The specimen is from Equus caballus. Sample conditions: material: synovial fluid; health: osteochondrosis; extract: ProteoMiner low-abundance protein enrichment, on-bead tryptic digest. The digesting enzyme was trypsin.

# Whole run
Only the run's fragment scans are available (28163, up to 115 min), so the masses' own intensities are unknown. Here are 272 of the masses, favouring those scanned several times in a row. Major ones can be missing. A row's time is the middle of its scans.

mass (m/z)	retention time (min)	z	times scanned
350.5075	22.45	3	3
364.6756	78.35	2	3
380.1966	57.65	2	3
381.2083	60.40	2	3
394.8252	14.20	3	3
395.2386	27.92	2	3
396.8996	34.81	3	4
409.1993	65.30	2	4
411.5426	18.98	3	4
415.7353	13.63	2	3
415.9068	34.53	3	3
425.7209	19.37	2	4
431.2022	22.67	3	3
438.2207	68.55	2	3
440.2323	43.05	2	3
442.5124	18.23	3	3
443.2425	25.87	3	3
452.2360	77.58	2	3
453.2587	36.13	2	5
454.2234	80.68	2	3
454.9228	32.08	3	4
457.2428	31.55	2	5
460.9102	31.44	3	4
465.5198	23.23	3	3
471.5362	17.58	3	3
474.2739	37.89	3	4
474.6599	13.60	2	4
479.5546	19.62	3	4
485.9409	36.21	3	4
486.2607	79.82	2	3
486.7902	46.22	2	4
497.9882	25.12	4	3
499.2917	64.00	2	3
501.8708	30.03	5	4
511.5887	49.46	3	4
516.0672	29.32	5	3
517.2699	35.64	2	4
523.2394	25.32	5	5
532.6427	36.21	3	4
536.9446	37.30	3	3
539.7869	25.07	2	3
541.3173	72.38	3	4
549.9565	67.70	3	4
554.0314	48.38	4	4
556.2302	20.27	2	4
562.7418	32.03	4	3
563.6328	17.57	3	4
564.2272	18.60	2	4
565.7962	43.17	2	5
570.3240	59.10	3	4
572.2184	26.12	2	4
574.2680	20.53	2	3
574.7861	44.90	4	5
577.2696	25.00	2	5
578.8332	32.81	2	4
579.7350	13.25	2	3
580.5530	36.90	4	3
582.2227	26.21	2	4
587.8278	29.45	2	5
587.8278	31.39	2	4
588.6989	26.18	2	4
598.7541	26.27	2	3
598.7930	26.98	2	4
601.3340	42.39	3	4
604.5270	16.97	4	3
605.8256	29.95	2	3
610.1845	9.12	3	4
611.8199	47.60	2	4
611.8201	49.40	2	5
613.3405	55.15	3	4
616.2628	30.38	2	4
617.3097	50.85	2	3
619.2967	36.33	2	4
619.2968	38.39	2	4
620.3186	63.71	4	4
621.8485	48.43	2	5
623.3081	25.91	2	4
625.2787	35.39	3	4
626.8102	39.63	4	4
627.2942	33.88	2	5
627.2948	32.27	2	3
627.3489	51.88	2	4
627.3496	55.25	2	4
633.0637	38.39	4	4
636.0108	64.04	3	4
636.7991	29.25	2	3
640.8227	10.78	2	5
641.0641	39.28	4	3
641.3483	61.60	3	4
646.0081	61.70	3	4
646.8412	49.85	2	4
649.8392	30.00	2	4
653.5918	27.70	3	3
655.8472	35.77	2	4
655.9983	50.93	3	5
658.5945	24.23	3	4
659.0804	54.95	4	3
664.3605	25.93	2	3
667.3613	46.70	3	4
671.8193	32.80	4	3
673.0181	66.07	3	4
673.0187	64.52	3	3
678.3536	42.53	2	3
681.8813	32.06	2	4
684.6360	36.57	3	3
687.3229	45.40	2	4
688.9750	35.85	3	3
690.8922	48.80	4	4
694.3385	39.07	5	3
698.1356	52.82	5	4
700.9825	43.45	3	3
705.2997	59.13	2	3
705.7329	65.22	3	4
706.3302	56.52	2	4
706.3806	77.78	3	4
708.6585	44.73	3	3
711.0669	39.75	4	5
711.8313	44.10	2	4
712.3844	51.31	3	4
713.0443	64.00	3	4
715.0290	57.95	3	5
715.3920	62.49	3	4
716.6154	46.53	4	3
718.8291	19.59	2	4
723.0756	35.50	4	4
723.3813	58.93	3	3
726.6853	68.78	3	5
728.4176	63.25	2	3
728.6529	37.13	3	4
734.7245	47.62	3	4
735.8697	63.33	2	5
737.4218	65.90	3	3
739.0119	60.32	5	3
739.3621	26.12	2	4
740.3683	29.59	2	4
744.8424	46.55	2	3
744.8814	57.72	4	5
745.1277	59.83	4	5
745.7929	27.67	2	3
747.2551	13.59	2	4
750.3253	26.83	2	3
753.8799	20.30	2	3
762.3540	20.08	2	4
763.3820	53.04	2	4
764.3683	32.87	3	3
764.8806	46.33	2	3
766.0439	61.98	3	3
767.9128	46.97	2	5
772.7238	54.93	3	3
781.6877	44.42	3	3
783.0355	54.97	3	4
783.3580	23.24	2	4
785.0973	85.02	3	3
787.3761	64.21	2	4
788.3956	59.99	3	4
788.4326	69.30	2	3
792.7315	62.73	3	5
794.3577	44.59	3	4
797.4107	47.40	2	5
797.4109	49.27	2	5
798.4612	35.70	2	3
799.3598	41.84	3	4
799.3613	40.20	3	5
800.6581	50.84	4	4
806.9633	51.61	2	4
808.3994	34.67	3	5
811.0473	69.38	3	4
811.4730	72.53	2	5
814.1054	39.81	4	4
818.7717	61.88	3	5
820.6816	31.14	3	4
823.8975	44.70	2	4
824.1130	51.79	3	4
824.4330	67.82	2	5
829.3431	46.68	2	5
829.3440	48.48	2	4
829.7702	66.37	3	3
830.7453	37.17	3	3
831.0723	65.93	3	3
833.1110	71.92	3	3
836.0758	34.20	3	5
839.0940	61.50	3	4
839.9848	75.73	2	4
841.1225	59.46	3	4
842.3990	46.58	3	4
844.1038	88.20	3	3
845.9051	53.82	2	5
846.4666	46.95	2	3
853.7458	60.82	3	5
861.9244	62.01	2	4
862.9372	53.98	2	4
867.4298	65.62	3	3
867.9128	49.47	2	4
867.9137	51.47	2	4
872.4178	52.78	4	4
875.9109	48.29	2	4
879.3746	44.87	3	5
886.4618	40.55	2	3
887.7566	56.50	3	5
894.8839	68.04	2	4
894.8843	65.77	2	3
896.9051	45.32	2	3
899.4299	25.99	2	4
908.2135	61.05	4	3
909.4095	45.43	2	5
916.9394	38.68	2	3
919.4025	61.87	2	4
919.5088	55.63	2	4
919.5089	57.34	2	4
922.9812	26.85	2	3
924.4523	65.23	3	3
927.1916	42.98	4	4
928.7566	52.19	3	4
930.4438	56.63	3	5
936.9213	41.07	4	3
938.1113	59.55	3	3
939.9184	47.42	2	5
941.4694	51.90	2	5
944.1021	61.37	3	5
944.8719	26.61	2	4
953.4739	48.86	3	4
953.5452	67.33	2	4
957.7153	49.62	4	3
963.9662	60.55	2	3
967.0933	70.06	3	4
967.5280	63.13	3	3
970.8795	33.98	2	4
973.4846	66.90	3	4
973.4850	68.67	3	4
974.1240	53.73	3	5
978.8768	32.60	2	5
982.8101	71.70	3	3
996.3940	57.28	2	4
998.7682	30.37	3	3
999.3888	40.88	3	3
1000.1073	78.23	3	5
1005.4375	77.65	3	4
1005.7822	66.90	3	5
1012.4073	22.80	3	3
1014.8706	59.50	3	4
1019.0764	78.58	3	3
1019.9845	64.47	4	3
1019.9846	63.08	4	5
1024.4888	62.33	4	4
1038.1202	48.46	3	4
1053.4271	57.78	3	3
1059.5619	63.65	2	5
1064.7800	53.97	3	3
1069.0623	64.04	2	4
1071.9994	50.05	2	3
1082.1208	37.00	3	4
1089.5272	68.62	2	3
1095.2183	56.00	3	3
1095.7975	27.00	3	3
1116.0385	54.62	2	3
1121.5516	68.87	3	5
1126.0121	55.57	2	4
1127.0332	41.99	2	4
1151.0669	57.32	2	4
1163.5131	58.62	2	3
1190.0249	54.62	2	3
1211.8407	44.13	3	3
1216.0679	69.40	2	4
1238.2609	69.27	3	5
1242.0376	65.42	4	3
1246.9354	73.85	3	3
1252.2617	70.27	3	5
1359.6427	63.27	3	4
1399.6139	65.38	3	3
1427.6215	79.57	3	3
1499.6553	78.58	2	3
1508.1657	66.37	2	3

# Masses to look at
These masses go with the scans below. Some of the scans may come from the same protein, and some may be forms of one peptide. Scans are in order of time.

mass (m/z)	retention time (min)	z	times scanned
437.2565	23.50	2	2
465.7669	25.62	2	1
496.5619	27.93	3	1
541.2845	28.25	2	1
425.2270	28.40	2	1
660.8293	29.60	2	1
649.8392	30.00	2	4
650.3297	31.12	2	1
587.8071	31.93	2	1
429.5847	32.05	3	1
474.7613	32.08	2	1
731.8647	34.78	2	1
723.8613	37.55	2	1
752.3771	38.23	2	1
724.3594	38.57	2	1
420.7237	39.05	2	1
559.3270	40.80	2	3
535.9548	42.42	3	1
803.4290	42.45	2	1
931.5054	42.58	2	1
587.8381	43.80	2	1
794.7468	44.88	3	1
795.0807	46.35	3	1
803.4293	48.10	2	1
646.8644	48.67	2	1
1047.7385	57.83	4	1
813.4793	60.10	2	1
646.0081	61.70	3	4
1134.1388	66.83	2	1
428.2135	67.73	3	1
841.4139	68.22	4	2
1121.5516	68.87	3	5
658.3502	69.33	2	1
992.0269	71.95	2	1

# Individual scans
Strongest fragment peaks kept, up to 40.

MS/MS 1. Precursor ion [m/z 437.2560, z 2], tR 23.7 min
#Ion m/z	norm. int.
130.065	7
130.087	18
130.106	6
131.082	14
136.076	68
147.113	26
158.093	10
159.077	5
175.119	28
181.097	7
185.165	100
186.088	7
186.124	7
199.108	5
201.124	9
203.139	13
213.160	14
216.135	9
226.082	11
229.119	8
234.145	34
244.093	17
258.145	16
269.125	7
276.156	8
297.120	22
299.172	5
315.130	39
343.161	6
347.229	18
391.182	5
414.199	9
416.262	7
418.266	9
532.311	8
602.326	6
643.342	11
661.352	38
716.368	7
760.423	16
Peak identities: 147.11 y1 +K, 234.15 y2 +S, 347.23 y3 +L, 418.27 y4 +A, 532.31 y5 +N, 661.35 y6 +E, 760.42 y7 +V, 213.16 b2 +LV, 130.09 y1-NH3, 216.14 y2-H2O, 201.12 y4-NH3²⁺, 258.15 y5-NH3²⁺, 643.34 y6-H2O, 185.17 a2, 158.09 internal-NA-CO, 186.09 internal-NA, 226.08 internal-EN-H2O, 229.12 internal-VE, 244.09 internal-EN, 297.12 internal-ENA-H2O, 299.17 internal-NAL, 315.13 internal-ENA, 343.16 internal-VEN, 414.20 internal-VENA
Sequences that fit:
1. LVENALSK: very strong, 99%
Protein: BPI fold containing family A member 2 (BPIFA2, F7DU87)

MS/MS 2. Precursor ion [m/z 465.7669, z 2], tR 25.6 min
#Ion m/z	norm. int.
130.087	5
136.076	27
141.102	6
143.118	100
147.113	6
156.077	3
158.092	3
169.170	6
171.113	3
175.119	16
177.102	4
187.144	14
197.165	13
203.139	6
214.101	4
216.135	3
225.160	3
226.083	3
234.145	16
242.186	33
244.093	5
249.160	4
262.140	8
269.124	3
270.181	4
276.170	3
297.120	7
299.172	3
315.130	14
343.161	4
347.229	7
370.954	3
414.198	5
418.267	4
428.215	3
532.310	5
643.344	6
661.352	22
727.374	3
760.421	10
Relative to scan 1, the neutral mass is about 57.02 Da heavier. Recurring here: that scan's y1, y2, y3, y4, y5, y6 and y7. Moved by the same mass: that scan's b2 to 270.18.
Peak identities: 147.11 y1 +K, 234.15 y2 +S, 347.23 y3 +L, 418.27 y4 +A, 532.31 y5 +N, 661.35 y6 +E, 760.42 y7 +V, 171.11 b1 +[+57.0215]-L, 270.18 b2 +V, 130.09 y1-NH3, 216.14 y2-H2O, 643.34 y6-H2O, 143.12 a1, 242.19 a2, 226.08 internal-EN-H2O, 244.09 internal-EN, 297.12 internal-ENA-H2O, 299.17 internal-NAL, 315.13 internal-ENA, 343.16 internal-VEN, 414.20 internal-VENA, 428.22 internal-ENAL
Sequences that fit:
1. [+57.0215]-LVENALSK: strong, 90%
Protein: BPI fold containing family A member 2 (BPIFA2, F7DU87)

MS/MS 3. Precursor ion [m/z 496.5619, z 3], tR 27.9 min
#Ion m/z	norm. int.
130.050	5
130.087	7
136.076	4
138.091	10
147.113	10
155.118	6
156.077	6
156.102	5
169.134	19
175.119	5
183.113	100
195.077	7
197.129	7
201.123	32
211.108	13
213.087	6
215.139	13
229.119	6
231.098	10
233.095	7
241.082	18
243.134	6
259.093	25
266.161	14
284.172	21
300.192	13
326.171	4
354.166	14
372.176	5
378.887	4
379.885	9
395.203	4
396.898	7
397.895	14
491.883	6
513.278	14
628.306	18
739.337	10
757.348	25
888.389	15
Peak identities: 147.11 y1 +K, 284.17 y2 +H, 513.28 y4 +TQ, 628.31 y5 +D, 757.35 y6 +E, 888.39 y7 +M, 229.12 b2 +EV, 130.09 y1-NH3, 266.16 y2-H2O, 395.20 y3-NH3, 739.34 y6-H2O, 211.11 b2-H2O, 201.12 a2, 354.17 internal-EEL-H2O, 372.18 internal-EEL
Sequences that fit:
1. EVEELMEDTQHK: very strong, 99%
Protein: Dickkopf-related protein 3 (DKK3, F6WE78)

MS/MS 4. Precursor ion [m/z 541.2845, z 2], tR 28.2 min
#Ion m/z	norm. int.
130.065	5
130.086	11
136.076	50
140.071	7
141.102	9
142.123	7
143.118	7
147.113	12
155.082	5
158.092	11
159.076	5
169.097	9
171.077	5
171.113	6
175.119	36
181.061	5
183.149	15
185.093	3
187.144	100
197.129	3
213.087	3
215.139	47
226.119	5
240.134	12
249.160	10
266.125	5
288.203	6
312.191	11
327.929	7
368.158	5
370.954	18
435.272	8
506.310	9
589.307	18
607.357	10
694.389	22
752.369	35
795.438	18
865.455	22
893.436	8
Peak identities: 175.12 y1 +R, 288.20 y2 +L, 435.27 y3 +F, 506.31 y4 +A, 607.36 y5 +T, 694.39 y6 +S, 795.44 y7 +T, 159.08 b2 +AS, 158.09 y1-NH3
Sequences that fit:
1. ASQTSTAFLR: very strong, 99%
Protein: Stabilin-1 (STAB1, A0A9L0RZV9)

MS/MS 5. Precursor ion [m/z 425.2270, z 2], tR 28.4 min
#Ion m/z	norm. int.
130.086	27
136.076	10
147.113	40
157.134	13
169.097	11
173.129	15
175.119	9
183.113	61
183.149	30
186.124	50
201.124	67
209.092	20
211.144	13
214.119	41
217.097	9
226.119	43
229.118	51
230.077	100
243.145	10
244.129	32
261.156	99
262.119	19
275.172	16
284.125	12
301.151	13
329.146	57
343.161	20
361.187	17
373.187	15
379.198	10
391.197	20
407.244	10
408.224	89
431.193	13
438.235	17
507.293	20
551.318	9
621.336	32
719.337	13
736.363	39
Peak identities: 147.11 y1 +K, 261.16 y2 +N, 408.22 y3 +F, 507.29 y4 +V, 621.34 y5 +N, 736.36 y6 +D, 229.12 b2 +LD, 343.16 b3 +N, 130.09 y1-NH3, 243.15 y2-H2O, 244.13 y2-NH3, 391.20 y3-NH3, 719.34 y6-NH3, 201.12 a2, 186.12 internal-NV-CO, 214.12 internal-NV, 230.08 internal-DN, 262.12 internal-FN, 329.15 internal-DNV, 361.19 internal-NVF
Sequences that fit:
1. LDNVFNK: very strong, 99%
Protein: BPI fold containing family A member 2 (BPIFA2, F7DU87)

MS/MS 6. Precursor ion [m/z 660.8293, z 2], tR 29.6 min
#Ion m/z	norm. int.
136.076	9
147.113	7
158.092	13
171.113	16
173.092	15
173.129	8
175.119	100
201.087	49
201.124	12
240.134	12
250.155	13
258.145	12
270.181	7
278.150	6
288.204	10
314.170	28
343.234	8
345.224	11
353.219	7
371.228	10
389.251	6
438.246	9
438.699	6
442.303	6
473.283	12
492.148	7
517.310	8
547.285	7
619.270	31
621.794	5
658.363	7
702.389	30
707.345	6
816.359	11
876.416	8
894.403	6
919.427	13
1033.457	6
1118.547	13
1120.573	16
Peak identities: 175.12 y1 +R, 288.20 y2 +L, 389.25 y3 +T, 517.31 y5 +GA, 702.39 y7 +GQ, 1120.57 y11, 201.09 b2 +AE, 314.17 b3 +L, 619.27 b6 +APD[+21.9819], 1033.46 b11, 158.09 y1-NH3, 919.43 y9-NH3, 173.09 a2
Sequences that fit:
1. AELAPDGQGATLR with a sodium ion in place of a proton (+21.982 Da) (unlocalised): strong, 90%
Protein: BPI fold containing family A member 2 (BPIFA2, F7DU87)

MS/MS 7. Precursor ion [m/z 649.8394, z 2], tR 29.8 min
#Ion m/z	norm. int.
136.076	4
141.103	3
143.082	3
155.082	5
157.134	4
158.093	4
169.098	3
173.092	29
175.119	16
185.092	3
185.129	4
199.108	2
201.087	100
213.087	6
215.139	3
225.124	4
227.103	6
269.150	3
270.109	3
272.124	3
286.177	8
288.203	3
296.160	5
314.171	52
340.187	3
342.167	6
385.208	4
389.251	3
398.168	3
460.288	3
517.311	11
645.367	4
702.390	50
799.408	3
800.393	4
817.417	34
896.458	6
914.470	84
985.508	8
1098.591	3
Compared with scan 6, this peptide measures about 21.98 Da lighter. Shared peaks include scan 6's b2, b3, y1, y2, y3, y5 and y7. Shifted by that mass: scan 6's y11 to 1098.59.
Peak identities: 175.12 y1 +R, 288.20 y2 +L, 389.25 y3 +T, 460.29 y4 +A, 517.31 y5 +G, 645.37 y6 +Q, 702.39 y7 +G, 817.42 y8 +D, 914.47 y9 +P, 985.51 y10 +A, 1098.59 y11 +L, 201.09 b2 +AE, 314.17 b3 +L, 385.21 b4 +A, 158.09 y1-NH3, 799.41 y8-H2O, 800.39 y8-NH3, 896.46 y9-H2O, 296.16 b3-H2O, 173.09 a2, 286.18 a3, 141.10 internal-AP-CO, 157.13 internal-LA-CO, 169.10 internal-AP, 185.09 internal-PD-CO, 185.13 internal-LA, 213.09 internal-PD, 215.14 internal-TL, 270.11 internal-PDG, 398.17 internal-PDGQ
Sequences that fit:
1. AELAPDGQGATLR: very strong, 99%
Protein: BPI fold containing family A member 2 (BPIFA2, F7DU87)

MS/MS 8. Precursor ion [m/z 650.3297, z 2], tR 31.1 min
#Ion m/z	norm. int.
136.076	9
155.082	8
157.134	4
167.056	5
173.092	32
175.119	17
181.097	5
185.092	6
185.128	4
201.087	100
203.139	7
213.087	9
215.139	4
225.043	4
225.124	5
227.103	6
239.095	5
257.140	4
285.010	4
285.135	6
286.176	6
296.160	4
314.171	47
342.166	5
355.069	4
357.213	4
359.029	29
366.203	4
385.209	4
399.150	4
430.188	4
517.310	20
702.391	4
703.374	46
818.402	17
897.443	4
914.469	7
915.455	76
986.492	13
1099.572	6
Relative to scan 7, this peptide measures about 0.98 Da heavier. Shared peaks include scan 7's b2, b3, b4, y1 and y5. Moved by the same mass: that scan's y7 to 703.37, y8 to 818.40, y9 to 915.46, y10 to 986.49, y11 to 1099.57.
Peak identities: 175.12 y1 +R, 517.31 y5, 703.37 y7 +GQ[+0.9840], 818.40 y8 +D, 915.46 y9 +P, 986.49 y10 +A, 1099.57 y11 +L, 201.09 b2 +AE, 314.17 b3 +L, 385.21 b4 +A, 897.44 y9-H2O, 296.16 b3-H2O, 173.09 a2, 286.18 a3, 357.21 a4, 157.13 internal-LA-CO, 185.09 internal-PD-CO, 185.13 internal-LA, 213.09 internal-PD, 215.14 internal-TL, 399.15 internal-PDGQ[+0.9840]
Sequences that fit:
1. AELAPDGQ[+0.9840]GATLR: very strong, 98%
Protein: BPI fold containing family A member 2 (BPIFA2, F7DU87)

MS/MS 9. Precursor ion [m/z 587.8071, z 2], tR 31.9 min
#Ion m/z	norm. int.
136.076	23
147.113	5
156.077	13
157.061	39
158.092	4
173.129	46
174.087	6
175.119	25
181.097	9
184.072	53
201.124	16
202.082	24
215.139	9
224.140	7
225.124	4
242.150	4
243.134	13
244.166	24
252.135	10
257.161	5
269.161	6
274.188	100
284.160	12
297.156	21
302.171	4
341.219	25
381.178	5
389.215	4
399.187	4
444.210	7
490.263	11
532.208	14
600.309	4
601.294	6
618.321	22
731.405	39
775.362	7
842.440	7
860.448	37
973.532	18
Peak identities: 175.12 y1 +R, 274.19 y2 +V, 389.22 y3 +D, 490.26 y4 +T, 618.32 y5 +Q, 731.41 y6 +L, 860.45 y7 +E, 973.53 y8 +L, 202.08 b2 +[+57.0215]-GS, 444.21 b4 +LE, 158.09 y1-NH3, 257.16 y2-NH3, 600.31 y5-H2O, 601.29 y5-NH3, 842.44 y7-H2O, 184.07 b2-H2O, 297.16 b3-H2O, 174.09 a2, 173.13 internal-SL-CO, 201.12 internal-SL, 215.14 internal-LE-CO, 225.12 internal-LE-H2O, 242.15 internal-LQ, 243.13 internal-LE
Sequences that fit:
1. [+57.0215]-GSLELQTDVR: moderate, 70%
2. another sequence or form: very weak, 30%
Protein: BPI fold containing family A member 2 (BPIFA2, F7DU87), if the peptide is right

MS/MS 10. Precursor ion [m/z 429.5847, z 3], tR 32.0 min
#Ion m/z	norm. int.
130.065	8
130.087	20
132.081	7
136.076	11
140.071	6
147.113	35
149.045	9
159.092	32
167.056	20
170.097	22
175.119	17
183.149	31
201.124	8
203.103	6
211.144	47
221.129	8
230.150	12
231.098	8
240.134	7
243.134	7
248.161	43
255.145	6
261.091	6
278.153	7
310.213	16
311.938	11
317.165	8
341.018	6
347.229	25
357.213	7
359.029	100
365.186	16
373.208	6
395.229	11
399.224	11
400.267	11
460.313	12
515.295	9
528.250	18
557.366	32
Peak identities: 147.11 y1 +K, 248.16 y2 +T, 347.23 y3 +V, 460.31 y4 +L, 557.37 y5 +P, 357.21 b3 +VKE, 130.09 y1-NH3, 230.15 y2-H2O, 211.14 b2-NH3, 310.21 internal-PLV
Sequences that fit:
1. VKELMEPLVTK: very strong, 99%
Protein: Apolipoprotein C-IV (APOC4, A0A9L0SV57)

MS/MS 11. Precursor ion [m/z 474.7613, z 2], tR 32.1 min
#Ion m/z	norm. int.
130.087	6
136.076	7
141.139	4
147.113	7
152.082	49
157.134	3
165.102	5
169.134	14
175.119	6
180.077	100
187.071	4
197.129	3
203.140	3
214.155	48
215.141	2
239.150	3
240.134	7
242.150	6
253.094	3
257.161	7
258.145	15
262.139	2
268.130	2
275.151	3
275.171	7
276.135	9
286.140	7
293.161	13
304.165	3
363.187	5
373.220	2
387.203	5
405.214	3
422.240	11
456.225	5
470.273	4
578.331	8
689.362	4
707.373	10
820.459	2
Peak identities: 147.11 y1 +K, 275.17 y2 +Q, 422.24 y3 +F, 578.33 y5 +GV, 707.37 y6 +E, 820.46 y7 +L, 242.15 b2 +[+57.0215]-AL, 130.09 y1-NH3, 257.16 y2-H2O, 258.15 y2-NH3, 405.21 y3-NH3, 689.36 y6-H2O, 214.16 a2, 268.13 internal-EGV-H2O, 286.14 internal-EGV, 304.17 internal-GVF
Sequences that fit:
1. [+57.0215]-ALEGVFQK: strong, 90%
Protein: BPI fold containing family A member 2 (BPIFA2, F7DU87)

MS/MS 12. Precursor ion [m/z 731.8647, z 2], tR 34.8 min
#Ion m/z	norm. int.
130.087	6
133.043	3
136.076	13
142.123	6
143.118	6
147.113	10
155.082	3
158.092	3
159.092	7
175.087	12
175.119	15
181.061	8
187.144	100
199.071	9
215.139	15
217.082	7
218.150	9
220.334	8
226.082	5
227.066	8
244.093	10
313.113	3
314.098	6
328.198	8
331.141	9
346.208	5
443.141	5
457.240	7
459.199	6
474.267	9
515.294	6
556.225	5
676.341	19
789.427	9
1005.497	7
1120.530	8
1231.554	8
Peak identities: 147.11 y1 +K, 218.15 y2 +A, 346.21 y3 +Q, 474.27 y4 +Q, 676.34 y5 +W[+15.9949], 789.43 y6 +I, 1005.50 y8 +SE, 1120.53 y9 +D, 215.14 b2 +TI, 130.09 y1-NH3, 328.20 y3-H2O, 457.24 y4-NH3, 1231.55 y10-NH3, 187.14 a2, 199.07 internal-SE-H2O, 217.08 internal-SE, 244.09 internal-QD, 331.14 internal-W[+15.9949]Q, 459.20 internal-W[+15.9949]QQ, 159.09 immonium W
Sequences that fit:
1. TIQDSEIW[+15.9949]QQAK: strong, 90%
Protein: BPI fold containing family A member 2 (BPIFA2, F7DU87)

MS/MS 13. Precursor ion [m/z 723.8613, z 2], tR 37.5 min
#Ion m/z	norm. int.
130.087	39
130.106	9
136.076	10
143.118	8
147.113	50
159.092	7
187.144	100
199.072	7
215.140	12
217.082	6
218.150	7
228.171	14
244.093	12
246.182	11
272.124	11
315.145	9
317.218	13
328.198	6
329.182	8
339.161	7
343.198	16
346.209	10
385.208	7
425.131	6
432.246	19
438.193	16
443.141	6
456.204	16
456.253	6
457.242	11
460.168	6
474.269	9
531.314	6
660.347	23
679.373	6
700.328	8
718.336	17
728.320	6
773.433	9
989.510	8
Compared with scan 12, this peptide measures about 16.01 Da lighter. Recurring here: scan 12's b2, y1, y2, y3 and y4. Moved by the same mass: that scan's y5 to 660.35, y6 to 773.43, y8 to 989.51.
Peak identities: 147.11 y1 +K, 218.15 y2 +A, 346.21 y3 +Q, 474.27 y4 +Q, 660.35 y5 +W, 773.43 y6 +I, 989.51 y8 +SE, 215.14 b2 +TI, 343.20 b3 +Q, 130.09 y1-NH3, 328.20 y3-H2O, 329.18 y3-NH3, 457.24 y4-NH3, 187.14 a2, 199.07 internal-SE-H2O, 217.08 internal-SE, 244.09 internal-QD, 315.15 internal-WQ, 460.17 internal-QDSE, 159.09 immonium W
Sequences that fit:
1. TIQDSEIWQQAK: strong, 90%
Protein: BPI fold containing family A member 2 (BPIFA2, F7DU87)

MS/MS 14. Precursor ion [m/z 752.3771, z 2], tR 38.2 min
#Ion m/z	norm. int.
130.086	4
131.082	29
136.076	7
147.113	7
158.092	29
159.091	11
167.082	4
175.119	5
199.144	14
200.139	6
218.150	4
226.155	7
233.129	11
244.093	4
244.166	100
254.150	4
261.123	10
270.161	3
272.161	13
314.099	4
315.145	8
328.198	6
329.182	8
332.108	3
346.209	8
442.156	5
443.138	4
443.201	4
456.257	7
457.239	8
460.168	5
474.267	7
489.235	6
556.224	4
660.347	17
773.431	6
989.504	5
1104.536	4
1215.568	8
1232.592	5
Relative to scan 13, this peptide measures about 57.03 Da heavier. The peaks in common include scan 13's y1, y2, y3, y4, y5, y6 and y8.
Peak identities: 147.11 y1 +K, 218.15 y2 +A, 346.21 y3 +Q, 474.27 y4 +Q, 660.35 y5 +W, 773.43 y6 +I, 989.50 y8 +SE, 1104.54 y9 +D, 1232.59 y10 +Q, 272.16 b2 +[+57.0215]-TI, 130.09 y1-NH3, 200.14 y2-H2O, 328.20 y3-H2O, 329.18 y3-NH3, 456.26 y4-H2O, 457.24 y4-NH3, 1215.57 y10-NH3, 254.15 b2-H2O, 131.08 a1, 244.17 a2, 244.09 internal-QD, 314.10 internal-DSE-H2O, 315.15 internal-WQ, 332.11 internal-DSE, 443.20 internal-WQQ, 460.17 internal-QDSE, 159.09 immonium W
Sequences that fit:
1. [+57.0215]-TIQDSEIWQQAK: moderate, 65%
2. another sequence or form: very weak, 35%
Protein: BPI fold containing family A member 2 (BPIFA2, F7DU87), if the peptide is right

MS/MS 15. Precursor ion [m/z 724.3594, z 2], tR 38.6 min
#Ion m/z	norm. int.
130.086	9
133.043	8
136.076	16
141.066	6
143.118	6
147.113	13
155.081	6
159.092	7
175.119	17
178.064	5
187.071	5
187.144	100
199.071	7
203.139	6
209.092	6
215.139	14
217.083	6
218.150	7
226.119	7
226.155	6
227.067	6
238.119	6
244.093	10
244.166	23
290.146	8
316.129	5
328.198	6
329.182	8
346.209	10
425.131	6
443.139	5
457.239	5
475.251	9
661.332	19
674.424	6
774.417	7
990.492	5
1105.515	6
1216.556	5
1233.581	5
Relative to scan 13, the neutral mass is about 1.00 Da heavier. The peaks in common include that scan's b2, y1, y2 and y3. Moved by the same mass: that scan's y5 to 661.33, y6 to 774.42, y8 to 990.49.
Peak identities: 147.11 y1 +K, 218.15 y2 +A, 346.21 y3 +Q, 475.25 y4 +Q[+0.9840], 661.33 y5 +W, 774.42 y6 +I, 990.49 y8 +SE, 1105.52 y9 +D, 1233.58 y10 +Q, 215.14 b2 +TI, 130.09 y1-NH3, 328.20 y3-H2O, 329.18 y3-NH3, 457.24 y4-H2O, 1216.56 y10-NH3, 187.14 a2, 199.07 internal-SE-H2O, 217.08 internal-SE, 244.09 internal-QD, 316.13 internal-WQ[+0.9840], 159.09 immonium W
Sequences that fit:
1. TIQDSEIWQ[+0.9840]QAK: very strong, 98%
Protein: BPI fold containing family A member 2 (BPIFA2, F7DU87)

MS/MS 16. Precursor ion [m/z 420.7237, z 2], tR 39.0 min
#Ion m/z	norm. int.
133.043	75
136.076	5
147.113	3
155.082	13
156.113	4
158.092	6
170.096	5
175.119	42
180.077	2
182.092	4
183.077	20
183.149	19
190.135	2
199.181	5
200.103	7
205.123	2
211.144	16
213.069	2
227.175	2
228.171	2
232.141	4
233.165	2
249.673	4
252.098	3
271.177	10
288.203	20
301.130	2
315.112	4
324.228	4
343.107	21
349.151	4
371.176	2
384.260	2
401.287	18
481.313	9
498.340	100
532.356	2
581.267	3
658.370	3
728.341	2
Peak identities: 175.12 y1 +R, 288.20 y2 +I, 401.29 y3 +L, 498.34 y4 +P, 249.67 y4²⁺, 658.37 y5 +C[+57.0215], 183.08 b2 +[-17.0265]-QA, 343.11 b3 +C[+57.0215], 158.09 y1-NH3, 271.18 y2-NH3, 384.26 y3-NH3, 481.31 y4-NH3, 155.08 a2, 315.11 a3, 183.15 internal-PL-CO, 199.18 internal-LI-CO, 211.14 internal-PL, 227.18 internal-LI, 324.23 internal-PLI, 371.18 internal-C[+57.0215]PL, 133.04 immonium C(cam)
Sequences that fit:
1. [-17.0265]-QAC[+57.0215]PLIR: very strong, 99%
Protein: BPI fold containing family A member 2 (BPIFA2, F7DU87)

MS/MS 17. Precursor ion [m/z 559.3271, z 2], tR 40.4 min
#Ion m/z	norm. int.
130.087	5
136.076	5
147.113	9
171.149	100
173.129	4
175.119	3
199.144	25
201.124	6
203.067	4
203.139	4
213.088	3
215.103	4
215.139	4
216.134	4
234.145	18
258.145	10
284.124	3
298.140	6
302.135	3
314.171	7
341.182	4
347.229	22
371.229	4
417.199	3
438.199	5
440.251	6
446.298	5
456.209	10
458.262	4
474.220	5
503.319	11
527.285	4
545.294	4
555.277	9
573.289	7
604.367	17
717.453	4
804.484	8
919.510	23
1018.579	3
Peak identities: 147.11 y1 +K, 234.15 y2 +S, 347.23 y3 +L, 446.30 y4 +V, 503.32 y5 +G, 604.37 y6 +T, 717.45 y7 +L, 804.48 y8 +S, 919.51 y9 +D, 1018.58 y10 +V, 199.14 b2 +VV, 314.17 b3 +D, 130.09 y1-NH3, 216.13 y2-H2O, 171.15 a2, 173.13 internal-SL-CO, 201.12 internal-SL, 203.07 internal-DS, 215.10 internal-VD, 215.14 internal-LT, 258.15 internal-TGV, 284.12 internal-VDS-H2O, 302.14 internal-VDS, 371.23 internal-LTGV, 417.20 internal-DSLT
Sequences that fit:
1. VVDSLTGVLSK: very strong, 99%
Protein: BPI fold containing family A member 2 (BPIFA2, F7DU87)

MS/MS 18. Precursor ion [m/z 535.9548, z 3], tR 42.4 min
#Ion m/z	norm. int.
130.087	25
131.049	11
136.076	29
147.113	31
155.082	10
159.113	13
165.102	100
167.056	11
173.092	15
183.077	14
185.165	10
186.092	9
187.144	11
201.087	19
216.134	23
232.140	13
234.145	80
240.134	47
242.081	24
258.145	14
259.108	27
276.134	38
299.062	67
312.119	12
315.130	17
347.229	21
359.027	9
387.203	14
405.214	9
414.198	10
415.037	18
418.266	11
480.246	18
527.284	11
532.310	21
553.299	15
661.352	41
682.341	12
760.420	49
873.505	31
Relative to scan 2, this peptide measures about 675.32 Da heavier. The peaks in common include that scan's y1, y2, y3, y4, y5, y6 and y7.
Peak identities: 147.11 y1 +K, 234.15 y2 +S, 347.23 y3 +L, 418.27 y4 +A, 532.31 y5 +N, 661.35 y6 +E, 760.42 y7 +V, 873.51 y8 +L, 276.13 b2 +FQ, 130.09 y1-NH3, 216.13 y2-H2O, 258.15 y5-NH3²⁺, 259.11 b2-NH3, 173.09 internal-EA-CO, 183.08 internal-EA-H2O, 201.09 internal-EA, 315.13 internal-ENA, 414.20 internal-VENA
Sequences that fit:
1. FQEAEKLVENALSK: very strong, 99%
Protein: BPI fold containing family A member 2 (BPIFA2, F7DU87)

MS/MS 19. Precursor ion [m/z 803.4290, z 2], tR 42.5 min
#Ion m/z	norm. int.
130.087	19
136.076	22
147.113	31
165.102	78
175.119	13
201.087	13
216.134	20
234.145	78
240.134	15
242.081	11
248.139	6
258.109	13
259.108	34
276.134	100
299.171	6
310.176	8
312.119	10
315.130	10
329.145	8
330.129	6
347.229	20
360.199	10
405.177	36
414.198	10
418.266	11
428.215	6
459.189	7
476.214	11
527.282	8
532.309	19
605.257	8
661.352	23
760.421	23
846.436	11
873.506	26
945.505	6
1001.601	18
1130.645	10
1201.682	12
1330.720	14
Same neutral mass as scan 18, in a different charge state and at about the same time. Shared peaks include that scan's y1, y2, y3, y4, y5, y6, y7 and y8.
Peak identities: 147.11 y1 +K, 234.15 y2 +S, 347.23 y3 +L, 418.27 y4 +A, 532.31 y5 +N, 661.35 y6 +E, 760.42 y7 +V, 873.51 y8 +L, 1001.60 y9 +K, 1130.65 y10 +E, 1201.68 y11 +A, 1330.72 y12 +E, 276.13 b2 +FQ, 405.18 b3 +E, 476.21 b4 +A, 605.26 b5 +E, 846.44 b7 +KL, 945.51 b8 +V, 130.09 y1-NH3, 216.13 y2-H2O, 259.11 b2-NH3, 459.19 b4-NH3, 248.14 a2, 201.09 internal-EA, 258.11 internal-QE, 299.17 internal-NAL, 312.12 internal-EAE-H2O, 315.13 internal-ENA, 329.15 internal-QEA, 330.13 internal-EAE, 414.20 internal-VENA, 428.22 internal-ENAL
Sequences that fit:
1. FQEAEKLVENALSK: very strong, 99%
Protein: BPI fold containing family A member 2 (BPIFA2, F7DU87)

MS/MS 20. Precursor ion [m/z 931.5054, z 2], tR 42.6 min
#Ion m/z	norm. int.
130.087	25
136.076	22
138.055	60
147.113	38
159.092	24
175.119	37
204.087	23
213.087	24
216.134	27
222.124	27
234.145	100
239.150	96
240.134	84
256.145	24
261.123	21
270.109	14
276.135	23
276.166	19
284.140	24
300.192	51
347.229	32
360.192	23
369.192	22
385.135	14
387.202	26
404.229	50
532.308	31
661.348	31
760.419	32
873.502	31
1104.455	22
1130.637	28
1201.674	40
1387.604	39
Relative to scan 19, this peptide measures about 256.15 Da heavier. Recurring here: that scan's y1, y2, y3, y5, y6, y7, y8 and y10.
Peak identities: 147.11 y1 +K, 234.15 y2 +S, 347.23 y3 +L, 532.31 y5 +NA, 661.35 y6 +E, 760.42 y7 +V, 873.50 y8 +L, 1130.64 y10 +EK, 404.23 b3 +QKF, 130.09 y1-NH3, 216.13 y2-H2O, 239.15 b2-H2O, 240.13 b2-NH3, 387.20 b3-NH3, 276.14 internal-FQ
Sequences that fit:
1. QKFQEAEKLVENALSK: very strong, 99%
Protein: BPI fold containing family A member 2 (BPIFA2, F7DU87)

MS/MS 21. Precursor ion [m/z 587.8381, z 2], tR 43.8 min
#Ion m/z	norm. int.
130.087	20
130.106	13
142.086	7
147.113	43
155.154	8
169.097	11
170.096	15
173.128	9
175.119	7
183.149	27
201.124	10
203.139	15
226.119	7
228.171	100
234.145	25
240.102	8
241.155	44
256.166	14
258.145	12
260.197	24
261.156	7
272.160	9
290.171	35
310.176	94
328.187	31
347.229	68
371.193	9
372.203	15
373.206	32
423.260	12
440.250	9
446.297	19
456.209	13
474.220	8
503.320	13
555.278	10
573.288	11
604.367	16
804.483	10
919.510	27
Compared with scan 17, this peptide measures about 57.02 Da heavier. Shared peaks include scan 17's y1, y2, y3, y4, y5, y6, y8 and y9. Moved by the same mass: that scan's b2 to 256.17, b3 to 371.19.
Peak identities: 147.11 y1 +K, 234.15 y2 +S, 347.23 y3 +L, 446.30 y4 +V, 503.32 y5 +G, 604.37 y6 +T, 804.48 y8 +SL, 919.51 y9 +D, 256.17 b2 +[+57.0215]-VV, 371.19 b3 +D, 130.09 y1-NH3, 228.17 a2, 173.13 internal-SL-CO, 201.12 internal-SL, 258.15 internal-TGV, 272.16 internal-LTG
Sequences that fit:
1. [+57.0215]-VVDSLTGVLSK: moderate, 70%
2. another sequence or form: very weak, 30%
Protein: BPI fold containing family A member 2 (BPIFA2, F7DU87), if the peptide is right

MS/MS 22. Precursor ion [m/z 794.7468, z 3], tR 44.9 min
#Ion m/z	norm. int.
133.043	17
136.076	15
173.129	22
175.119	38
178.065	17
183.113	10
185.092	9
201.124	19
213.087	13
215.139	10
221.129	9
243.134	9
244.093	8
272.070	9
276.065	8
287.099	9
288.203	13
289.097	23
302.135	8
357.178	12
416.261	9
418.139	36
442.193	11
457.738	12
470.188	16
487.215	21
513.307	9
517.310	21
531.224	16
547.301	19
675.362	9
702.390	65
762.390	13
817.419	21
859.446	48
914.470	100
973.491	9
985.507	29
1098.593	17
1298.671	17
Relative to scan 7, this peptide measures about 1083.55 Da heavier. The peaks in common include scan 7's y1, y2, y5, y7, y8, y9, y10 and y11.
Peak identities: 175.12 y1 +R, 288.20 y2 +L, 517.31 y5 +GAT, 702.39 y7 +GQ, 817.42 y8 +D, 914.47 y9 +P, 457.74 y9²⁺, 985.51 y10 +A, 1098.59 y11 +L, 1298.67 y13 +AE, 201.12 b2 +IS, 487.22 b5 +N[+0.9840]GN, 183.11 b2-H2O, 470.19 b5-NH3, 173.13 a2, 185.09 internal-PD-CO, 213.09 internal-PD, 215.14 internal-TL, 243.13 internal-EL, 244.09 internal-QD, 287.10 internal-N[+0.9840]GN, 357.18 internal-IQD
Sequences that fit:
1. ISN[+0.9840]GNIQDLKAELAPDGQGATLR: strong, 85%
2. ISNGN[+0.9840]IQDLKAELAPDGQGATLR: very weak, 15%
Protein: BPI fold containing family A member 2 (BPIFA2, F7DU87)

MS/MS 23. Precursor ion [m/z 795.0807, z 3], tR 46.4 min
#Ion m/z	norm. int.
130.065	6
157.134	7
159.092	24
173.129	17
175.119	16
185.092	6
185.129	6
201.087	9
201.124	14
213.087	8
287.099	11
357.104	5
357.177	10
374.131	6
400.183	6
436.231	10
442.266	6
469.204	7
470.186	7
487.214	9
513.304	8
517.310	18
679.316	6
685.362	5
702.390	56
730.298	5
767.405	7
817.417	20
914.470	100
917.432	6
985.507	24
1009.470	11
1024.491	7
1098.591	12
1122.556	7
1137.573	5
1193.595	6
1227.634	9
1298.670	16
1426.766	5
Peak identities: 175.12 y1 +R, 517.31 y5, 702.39 y7 +GQ, 817.42 y8 +D, 914.47 y9 +P, 985.51 y10 +A, 1098.59 y11 +L, 1227.63 y12 +E, 1298.67 y13 +A, 1426.77 y14 +K, 201.12 b2 +IS, 487.21 b5 +N[+0.9840]GN, 685.36 y7-NH3, 469.20 b5-H2O, 470.19 b5-NH3, 173.13 a2, 157.13 internal-LA-CO, 185.09 internal-PD-CO, 185.13 internal-LA, 201.09 internal-AE, 213.09 internal-PD, 287.10 internal-N[+0.9840]GN, 357.18 internal-IQD, 374.13 internal-SN[+0.9840]GN, 400.18 internal-N[+0.9840]GNI, 442.27 internal-LKAE
Sequences that fit:
1. ISN[+0.9840]GNIQDLKAELAPDGQGATLR via the M+1 peak: moderate, 75%
2. ISNGN[+0.9840]IQDLKAELAPDGQGATLR via the M+1 peak: very weak, 15%
Protein: BPI fold containing family A member 2 (BPIFA2, F7DU87)

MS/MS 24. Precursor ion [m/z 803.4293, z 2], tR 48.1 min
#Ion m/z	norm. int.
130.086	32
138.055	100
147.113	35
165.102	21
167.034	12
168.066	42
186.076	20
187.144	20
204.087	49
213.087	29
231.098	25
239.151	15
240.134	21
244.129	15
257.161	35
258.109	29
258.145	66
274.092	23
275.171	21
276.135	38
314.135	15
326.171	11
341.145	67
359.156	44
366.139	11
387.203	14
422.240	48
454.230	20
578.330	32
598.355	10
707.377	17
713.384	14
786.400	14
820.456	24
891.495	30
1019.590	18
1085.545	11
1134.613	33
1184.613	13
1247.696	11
Relative to scan 11, the neutral mass is about 657.34 Da heavier. Recurring here: scan 11's y1, y2, y3, y5, y6 and y7.
Peak identities: 147.11 y1 +K, 275.17 y2 +Q, 422.24 y3 +F, 578.33 y5 +GV, 707.38 y6 +E, 820.46 y7 +L, 891.50 y8 +A, 1019.59 y9 +K, 1134.61 y10 +D, 1247.70 y11 +I, 258.11 b3 +GAE, 359.16 b4 +T, 786.40 b8, 1085.55 b11 +LEG, 1184.61 b12 +V, 130.09 y1-NH3, 257.16 y2-H2O, 258.15 y2-NH3, 341.15 b4-H2O, 454.23 b5-H2O, 213.09 internal-ET-H2O, 231.10 internal-ET, 244.13 internal-DK, 276.14 internal-FQ
Sequences that fit:
1. GAETIDKALEGVFQK: very strong, 99%
Protein: BPI fold containing family A member 2 (BPIFA2, F7DU87)

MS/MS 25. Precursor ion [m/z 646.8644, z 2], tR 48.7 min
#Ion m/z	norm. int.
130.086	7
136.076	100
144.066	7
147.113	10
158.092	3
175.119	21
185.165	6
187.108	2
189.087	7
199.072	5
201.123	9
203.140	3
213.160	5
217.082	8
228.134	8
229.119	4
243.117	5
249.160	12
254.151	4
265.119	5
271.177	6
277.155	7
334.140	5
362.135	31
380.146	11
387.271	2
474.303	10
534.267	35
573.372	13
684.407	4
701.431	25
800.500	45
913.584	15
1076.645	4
Peak identities: 175.12 y1 +R, 387.27 y3 +VI, 474.30 y4 +S, 573.37 y5 +V, 701.43 y6 +Q, 800.50 y7 +V, 913.58 y8 +I, 1076.65 y9 +Y, 217.08 b2 +DT, 380.15 b3 +Y, 158.09 y1-NH3, 271.18 y2-NH3, 684.41 y6-NH3, 199.07 b2-H2O, 362.14 b3-H2O, 189.09 a2, 185.17 internal-IV-CO, 187.11 internal-VS, 213.16 internal-IV, 228.13 internal-VQ, 249.16 internal-YI-CO, 265.12 internal-TY, 277.16 internal-YI, 136.08 immonium Y
Sequences that fit:
1. DTYIVQVSVIR: very strong, 99%
Protein: Coagulation factor XIII B chain (F13B, A0A9L0S2P1)

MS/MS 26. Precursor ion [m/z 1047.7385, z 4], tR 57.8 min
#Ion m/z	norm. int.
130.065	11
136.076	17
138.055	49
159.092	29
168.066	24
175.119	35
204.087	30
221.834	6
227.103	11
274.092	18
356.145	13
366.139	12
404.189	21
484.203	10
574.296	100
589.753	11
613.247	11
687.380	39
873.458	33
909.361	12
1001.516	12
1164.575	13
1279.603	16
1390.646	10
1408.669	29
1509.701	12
Peak identities: 175.12 y1 +R, 404.19 y3 +ND, 574.30 y5 +GL, 687.38 y6 +I, 873.46 y7 +W, 1001.52 y8 +Q, 1164.58 y9 +Y, 1279.60 y10 +D, 1390.65 y23²⁺, 909.36 b7, 1408.67 b12, 1509.70 b13 +T, 589.75 b10-H2O²⁺, 227.10 internal-PE, 356.15 internal-PEE, 484.20 internal-PEEQ, 613.25 internal-PEEQE, 136.08 immonium Y, 159.09 immonium W
Sequences that fit:
1. C[+57.0215]REQ[-17.0265]QSHLSSIVTPEEQEFVNNNAQDYQWIGLNDR: very weak, 20%
2. C[+57.0215]REQQ[-17.0265]SHLSSIVTPEEQEFVNNNAQDYQWIGLNDR: very weak, 20%
3. another sequence or form: weak, 60%
Protein: Aggrecan core protein (ACAN, F7C3C6), if the peptide is right

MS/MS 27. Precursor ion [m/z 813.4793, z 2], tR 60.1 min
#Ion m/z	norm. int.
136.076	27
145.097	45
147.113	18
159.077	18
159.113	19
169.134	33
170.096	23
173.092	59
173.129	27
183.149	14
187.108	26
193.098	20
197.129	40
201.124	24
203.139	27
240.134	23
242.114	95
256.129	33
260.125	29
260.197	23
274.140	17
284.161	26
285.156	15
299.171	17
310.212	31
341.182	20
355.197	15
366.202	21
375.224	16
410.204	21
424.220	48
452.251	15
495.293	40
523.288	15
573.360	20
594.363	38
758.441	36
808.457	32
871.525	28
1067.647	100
Peak identities: 147.11 y1 +K, 260.20 y2 +L, 375.22 y3 +D, 573.36 y5 +VV, 758.44 y7 +GQ, 871.53 y8 +I, 1067.65 y10 +PV, 173.09 b2 +TA, 260.13 b3 +S, 242.11 b3-H2O, 341.18 b4-H2O, 145.10 a2, 159.08 internal-AS, 159.11 internal-SV-CO, 169.13 internal-PV-CO, 173.13 internal-SL-CO, 187.11 internal-SV, 197.13 internal-PV, 201.12 internal-SL, 256.13 internal-SVS-H2O, 274.14 internal-SVS, 285.16 internal-GQV, 299.17 internal-IGQ, 310.21 internal-LPV, 495.29 internal-PVIGQ, 594.36 internal-PVIGQV
Sequences that fit:
1. TASVSLPVIGQVVDLK: very strong, 99%
Protein: BPI fold containing family A member 2 (BPIFA2, F7DU87)

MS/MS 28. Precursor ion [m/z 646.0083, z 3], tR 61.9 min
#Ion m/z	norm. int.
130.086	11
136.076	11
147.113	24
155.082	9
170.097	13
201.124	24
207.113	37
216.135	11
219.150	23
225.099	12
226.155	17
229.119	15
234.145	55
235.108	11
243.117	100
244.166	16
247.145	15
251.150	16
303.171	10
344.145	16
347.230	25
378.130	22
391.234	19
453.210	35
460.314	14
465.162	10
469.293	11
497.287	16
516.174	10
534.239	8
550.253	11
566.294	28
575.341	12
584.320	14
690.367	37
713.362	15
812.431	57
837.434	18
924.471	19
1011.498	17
Peak identities: 147.11 y1 +K, 234.15 y2 +S, 347.23 y3 +I, 460.31 y4 +L, 575.34 y5 +D, 690.37 y6 +D, 837.43 y7 +F, 924.47 y8 +S, 1011.50 y9 +S, 247.15 b2 +VF, 497.29 b4 +LH, 584.32 b5 +S, 812.43 b7 +LD, 130.09 y1-NH3, 216.14 y2-H2O, 219.15 a2, 469.29 a4, 201.12 internal-SL, 207.11 internal-SF-CO, 225.10 internal-HS, 229.12 internal-LD, 235.11 internal-SF, 251.15 internal-LH, 344.15 internal-DDL, 378.13 internal-FDD, 453.21 internal-HSLD, 465.16 internal-SFDD
Sequences that fit:
1. VFLHSLDISSFDDLISK: very strong, 99%
Protein: BPI fold containing family A member 2 (BPIFA2, F7DU87)

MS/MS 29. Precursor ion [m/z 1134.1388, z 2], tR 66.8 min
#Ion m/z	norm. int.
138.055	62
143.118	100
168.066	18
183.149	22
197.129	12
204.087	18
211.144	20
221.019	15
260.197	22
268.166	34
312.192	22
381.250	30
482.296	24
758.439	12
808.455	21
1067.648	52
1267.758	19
Peak identities: 260.20 y2 +LK, 758.44 y7, 1067.65 y10 +PVI, 1267.76 y12 +SL, 268.17 b2 +[+57.0215]-IP, 381.25 b3 +I, 482.30 b4 +T, 143.12 a1, 183.15 internal-PI-CO, 197.13 internal-PV, 211.14 internal-PI, 312.19 internal-PIT
Sequences that fit:
1. [+57.0215]-IPITC[+57.0215]TASVSLPVIGQVVDLK: weak, 40%
2. another sequence or form: weak, 60%
Protein: BPI fold containing family A member 2 (BPIFA2, F7DU87), if the peptide is right

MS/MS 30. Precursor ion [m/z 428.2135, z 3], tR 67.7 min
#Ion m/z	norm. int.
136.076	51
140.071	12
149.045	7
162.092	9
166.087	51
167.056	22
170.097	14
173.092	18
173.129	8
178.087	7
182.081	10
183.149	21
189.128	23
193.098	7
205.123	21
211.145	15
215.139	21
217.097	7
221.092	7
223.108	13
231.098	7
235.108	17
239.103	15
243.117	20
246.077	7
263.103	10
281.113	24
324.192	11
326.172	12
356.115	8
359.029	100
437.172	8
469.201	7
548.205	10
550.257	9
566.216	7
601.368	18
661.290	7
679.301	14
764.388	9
Peak identities: 166.09 y1 +F, 281.11 y2 +D, 679.30 b6, 263.10 y2-H2O, 661.29 b6-H2O
Sequences that fit:
1. LEQGVQLPLDF with an aluminium ion in place of three protons (+23.958 Da); the site is not settled: weak, 40%
2. another sequence or form: weak, 60%
Protein: BPI fold containing family A member 2 (BPIFA2, F7DU87), if the peptide is right

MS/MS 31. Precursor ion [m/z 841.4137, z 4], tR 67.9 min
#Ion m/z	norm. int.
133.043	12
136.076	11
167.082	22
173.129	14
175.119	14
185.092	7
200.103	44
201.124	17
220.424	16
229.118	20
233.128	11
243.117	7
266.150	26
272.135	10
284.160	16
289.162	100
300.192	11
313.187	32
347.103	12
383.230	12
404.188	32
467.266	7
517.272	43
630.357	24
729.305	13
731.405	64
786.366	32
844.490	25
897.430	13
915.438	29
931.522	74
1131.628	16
Peak identities: 175.12 y1 +R, 289.16 y2 +N, 404.19 y3 +D, 517.27 y4 +L, 630.36 y5 +L, 731.41 y6 +T, 844.49 y7 +L, 931.52 y8 +S, 1131.63 y10 +SI, 229.12 b2 +VE, 915.44 b9, 272.14 y2-NH3, 897.43 b9-H2O, 201.12 a2, 167.08 internal-PS-H2O, 185.09 internal-PS, 200.10 internal-AQ, 266.15 internal-PSV-H2O, 284.16 internal-PSV, 347.10 internal-GEC[+57.0215], 383.23 internal-PSVV, 133.04 immonium C(cam)
Sequences that fit:
1. VETDAQTGLPSVVLGEC[+57.0215]SDDSASISLTLLDNR: strong, 90%
Protein: BPI fold containing family A member 2 (BPIFA2, F7DU87)

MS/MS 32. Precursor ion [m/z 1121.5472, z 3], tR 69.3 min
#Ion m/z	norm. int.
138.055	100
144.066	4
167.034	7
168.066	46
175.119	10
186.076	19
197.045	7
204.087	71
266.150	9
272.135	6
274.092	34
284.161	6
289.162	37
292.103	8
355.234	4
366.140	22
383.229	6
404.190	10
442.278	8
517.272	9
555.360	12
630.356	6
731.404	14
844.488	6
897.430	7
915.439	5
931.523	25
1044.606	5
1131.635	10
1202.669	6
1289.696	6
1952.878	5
Same neutral mass as scan 31, in a different charge state. Shared peaks include scan 31's y2, y3, y4, y5, y6, y7, y8 and y10.
Peak identities: 175.12 y1 +R, 289.16 y2 +N, 404.19 y3 +D, 517.27 y4 +L, 630.36 y5 +L, 731.40 y6 +T, 844.49 y7 +L, 931.52 y8 +S, 1044.61 y9 +I, 1131.64 y10 +S, 1202.67 y11 +A, 1289.70 y12 +S, 1952.88 y18, 915.44 b9, 272.14 y2-NH3, 897.43 b9-H2O, 266.15 internal-PSV-H2O, 284.16 internal-PSV, 383.23 internal-PSVV
Sequences that fit:
1. VETDAQTGLPSVVLGEC[+57.0215]SDDSASISLTLLDNR: strong, 90%
Protein: BPI fold containing family A member 2 (BPIFA2, F7DU87)

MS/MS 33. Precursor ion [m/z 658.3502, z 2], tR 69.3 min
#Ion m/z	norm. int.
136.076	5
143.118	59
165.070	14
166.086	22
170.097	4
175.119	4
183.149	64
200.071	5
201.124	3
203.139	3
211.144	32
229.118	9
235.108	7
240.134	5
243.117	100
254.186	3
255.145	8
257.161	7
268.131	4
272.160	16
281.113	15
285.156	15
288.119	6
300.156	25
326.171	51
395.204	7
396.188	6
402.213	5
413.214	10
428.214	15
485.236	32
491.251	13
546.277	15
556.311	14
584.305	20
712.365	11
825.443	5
Peak identities: 166.09 y1 +F, 281.11 y2 +D, 491.25 y4 +PL, 300.16 b2 +[+57.0215]-LE, 428.21 b3 +Q, 485.24 b4 +G, 584.31 b5 +V, 712.37 b6 +Q, 825.44 b7 +L, 143.12 a1, 272.16 a2, 556.31 a5, 285.16 internal-QGV, 326.17 internal-PLD, 413.21 internal-QGVQ
Sequences that fit:
1. [+57.0215]-LEQGVQLPLDF: moderate, 70%
2. another sequence or form: very weak, 30%
Protein: BPI fold containing family A member 2 (BPIFA2, F7DU87), if the peptide is right

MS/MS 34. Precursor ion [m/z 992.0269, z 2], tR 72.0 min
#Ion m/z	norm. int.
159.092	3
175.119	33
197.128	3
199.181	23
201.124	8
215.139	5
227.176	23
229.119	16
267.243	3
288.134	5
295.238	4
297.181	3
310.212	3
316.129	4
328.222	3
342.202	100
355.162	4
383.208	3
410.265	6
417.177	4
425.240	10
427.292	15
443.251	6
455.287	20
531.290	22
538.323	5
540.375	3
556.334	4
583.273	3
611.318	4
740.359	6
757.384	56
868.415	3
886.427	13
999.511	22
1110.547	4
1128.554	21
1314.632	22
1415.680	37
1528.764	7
Peak identities: 175.12 y1 +R, 531.29 y5, 757.38 y7 +PE, 886.43 y8 +E, 999.51 y9 +L, 1128.55 y10 +E, 1314.63 y11 +W, 1415.68 y12 +T, 1528.76 y13 +I, 227.18 b2 +LL, 342.20 b3 +D, 455.29 b4 +L, 740.36 y7-NH3, 868.42 y8-H2O, 1110.55 y10-H2O, 199.18 a2, 427.29 a4, 197.13 internal-IT-H2O, 201.12 internal-LD-CO, 215.14 internal-IT, 229.12 internal-LD, 288.13 internal-TW, 310.21 internal-LIT-H2O, 316.13 internal-WE, 328.22 internal-LIT, 355.16 internal-PEGA, 417.18 internal-TWE, 443.25 internal-DLIT, 583.27 internal-PEGALD, 159.09 immonium W
Sequences that fit:
1. LLDLITWELEPEGALDR: very strong, 99%
Protein: Dickkopf-related protein 3 (DKK3, F6WE78)

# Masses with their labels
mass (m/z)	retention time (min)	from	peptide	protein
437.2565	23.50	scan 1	LVENALSK	BPIFA2
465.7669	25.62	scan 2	[+57.0215]-LVENALSK	BPIFA2
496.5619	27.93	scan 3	EVEELMEDTQHK	DKK3
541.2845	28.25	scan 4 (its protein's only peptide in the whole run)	ASQTSTAFLR	STAB1 (rests on one peptide)
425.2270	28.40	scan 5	LDNVFNK	BPIFA2
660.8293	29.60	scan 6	AELAPDGQGATLR plus a sodium ion in place of a proton (+21.982 Da), site not determined	BPIFA2
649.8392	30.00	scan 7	AELAPDGQGATLR	BPIFA2
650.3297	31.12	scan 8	AELAPDGQ[+0.9840]GATLR	BPIFA2
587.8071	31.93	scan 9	[+57.0215]-GSLELQTDVR (uncertain)	BPIFA2, if the peptide is right
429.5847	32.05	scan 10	VKELMEPLVTK	APOC4
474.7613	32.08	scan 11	[+57.0215]-ALEGVFQK	BPIFA2
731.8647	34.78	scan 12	TIQDSEIW[+15.9949]QQAK	BPIFA2
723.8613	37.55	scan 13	TIQDSEIWQQAK	BPIFA2
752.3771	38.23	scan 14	[+57.0215]-TIQDSEIWQQAK (uncertain)	BPIFA2, if the peptide is right
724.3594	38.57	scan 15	TIQDSEIWQ[+0.9840]QAK	BPIFA2
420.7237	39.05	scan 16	[-17.0265]-QAC[+57.0215]PLIR	BPIFA2
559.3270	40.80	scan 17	VVDSLTGVLSK	BPIFA2
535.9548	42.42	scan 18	FQEAEKLVENALSK	BPIFA2
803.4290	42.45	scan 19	FQEAEKLVENALSK	BPIFA2
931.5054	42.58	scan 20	QKFQEAEKLVENALSK	BPIFA2
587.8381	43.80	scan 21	[+57.0215]-VVDSLTGVLSK (uncertain)	BPIFA2, if the peptide is right
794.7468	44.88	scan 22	ISN[+0.9840]GNIQDLKAELAPDGQGATLR (site uncertain)	BPIFA2
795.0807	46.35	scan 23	ISN[+0.9840]GNIQDLKAELAPDGQGATLR via the M+1 peak (uncertain)	BPIFA2
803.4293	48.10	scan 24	GAETIDKALEGVFQK	BPIFA2
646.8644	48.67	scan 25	DTYIVQVSVIR	F13B
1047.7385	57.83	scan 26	C[+57.0215]REQ[-17.0265]QSHLSSIVTPEEQEFVNNNAQDYQWIGLNDR (only a guess)	ACAN, if the peptide is right
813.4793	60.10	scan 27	TASVSLPVIGQVVDLK	BPIFA2
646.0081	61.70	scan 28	VFLHSLDISSFDDLISK	BPIFA2
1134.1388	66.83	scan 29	[+57.0215]-IPITC[+57.0215]TASVSLPVIGQVVDLK (only a guess)	BPIFA2, if the peptide is right
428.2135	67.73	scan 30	LEQGVQLPLDF with an aluminium ion in place of three protons (+23.958 Da) (unlocalised) (only a guess)	BPIFA2, if the peptide is right
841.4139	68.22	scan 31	VETDAQTGLPSVVLGEC[+57.0215]SDDSASISLTLLDNR	BPIFA2
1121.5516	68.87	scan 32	VETDAQTGLPSVVLGEC[+57.0215]SDDSASISLTLLDNR	BPIFA2
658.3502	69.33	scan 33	[+57.0215]-LEQGVQLPLDF (uncertain)	BPIFA2, if the peptide is right
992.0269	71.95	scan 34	LLDLITWELEPEGALDR	DKK3

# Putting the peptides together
- Scans 1, 2, 5, 6, 7, 8, 11, 12, 13, 15, 16, 17, 18, 19, 20, 22, 23, 24, 27, 28, 31 and 32: 14 peptides of BPI fold containing family A member 2 (BPIFA2, F7DU87). These scans cover residues 29-35, 43-57, 64-91, 104-126, 132-147, 158-189, 196-206 and 215-238 of its 249 residues. Scans 9, 14, 21, 29, 30 and 33 may belong here too.
- Scans 3 and 34: 2 peptides of Dickkopf-related protein 3 (DKK3, F6WE78). These scans cover residues 171-182 and 366-382 of its 467 residues.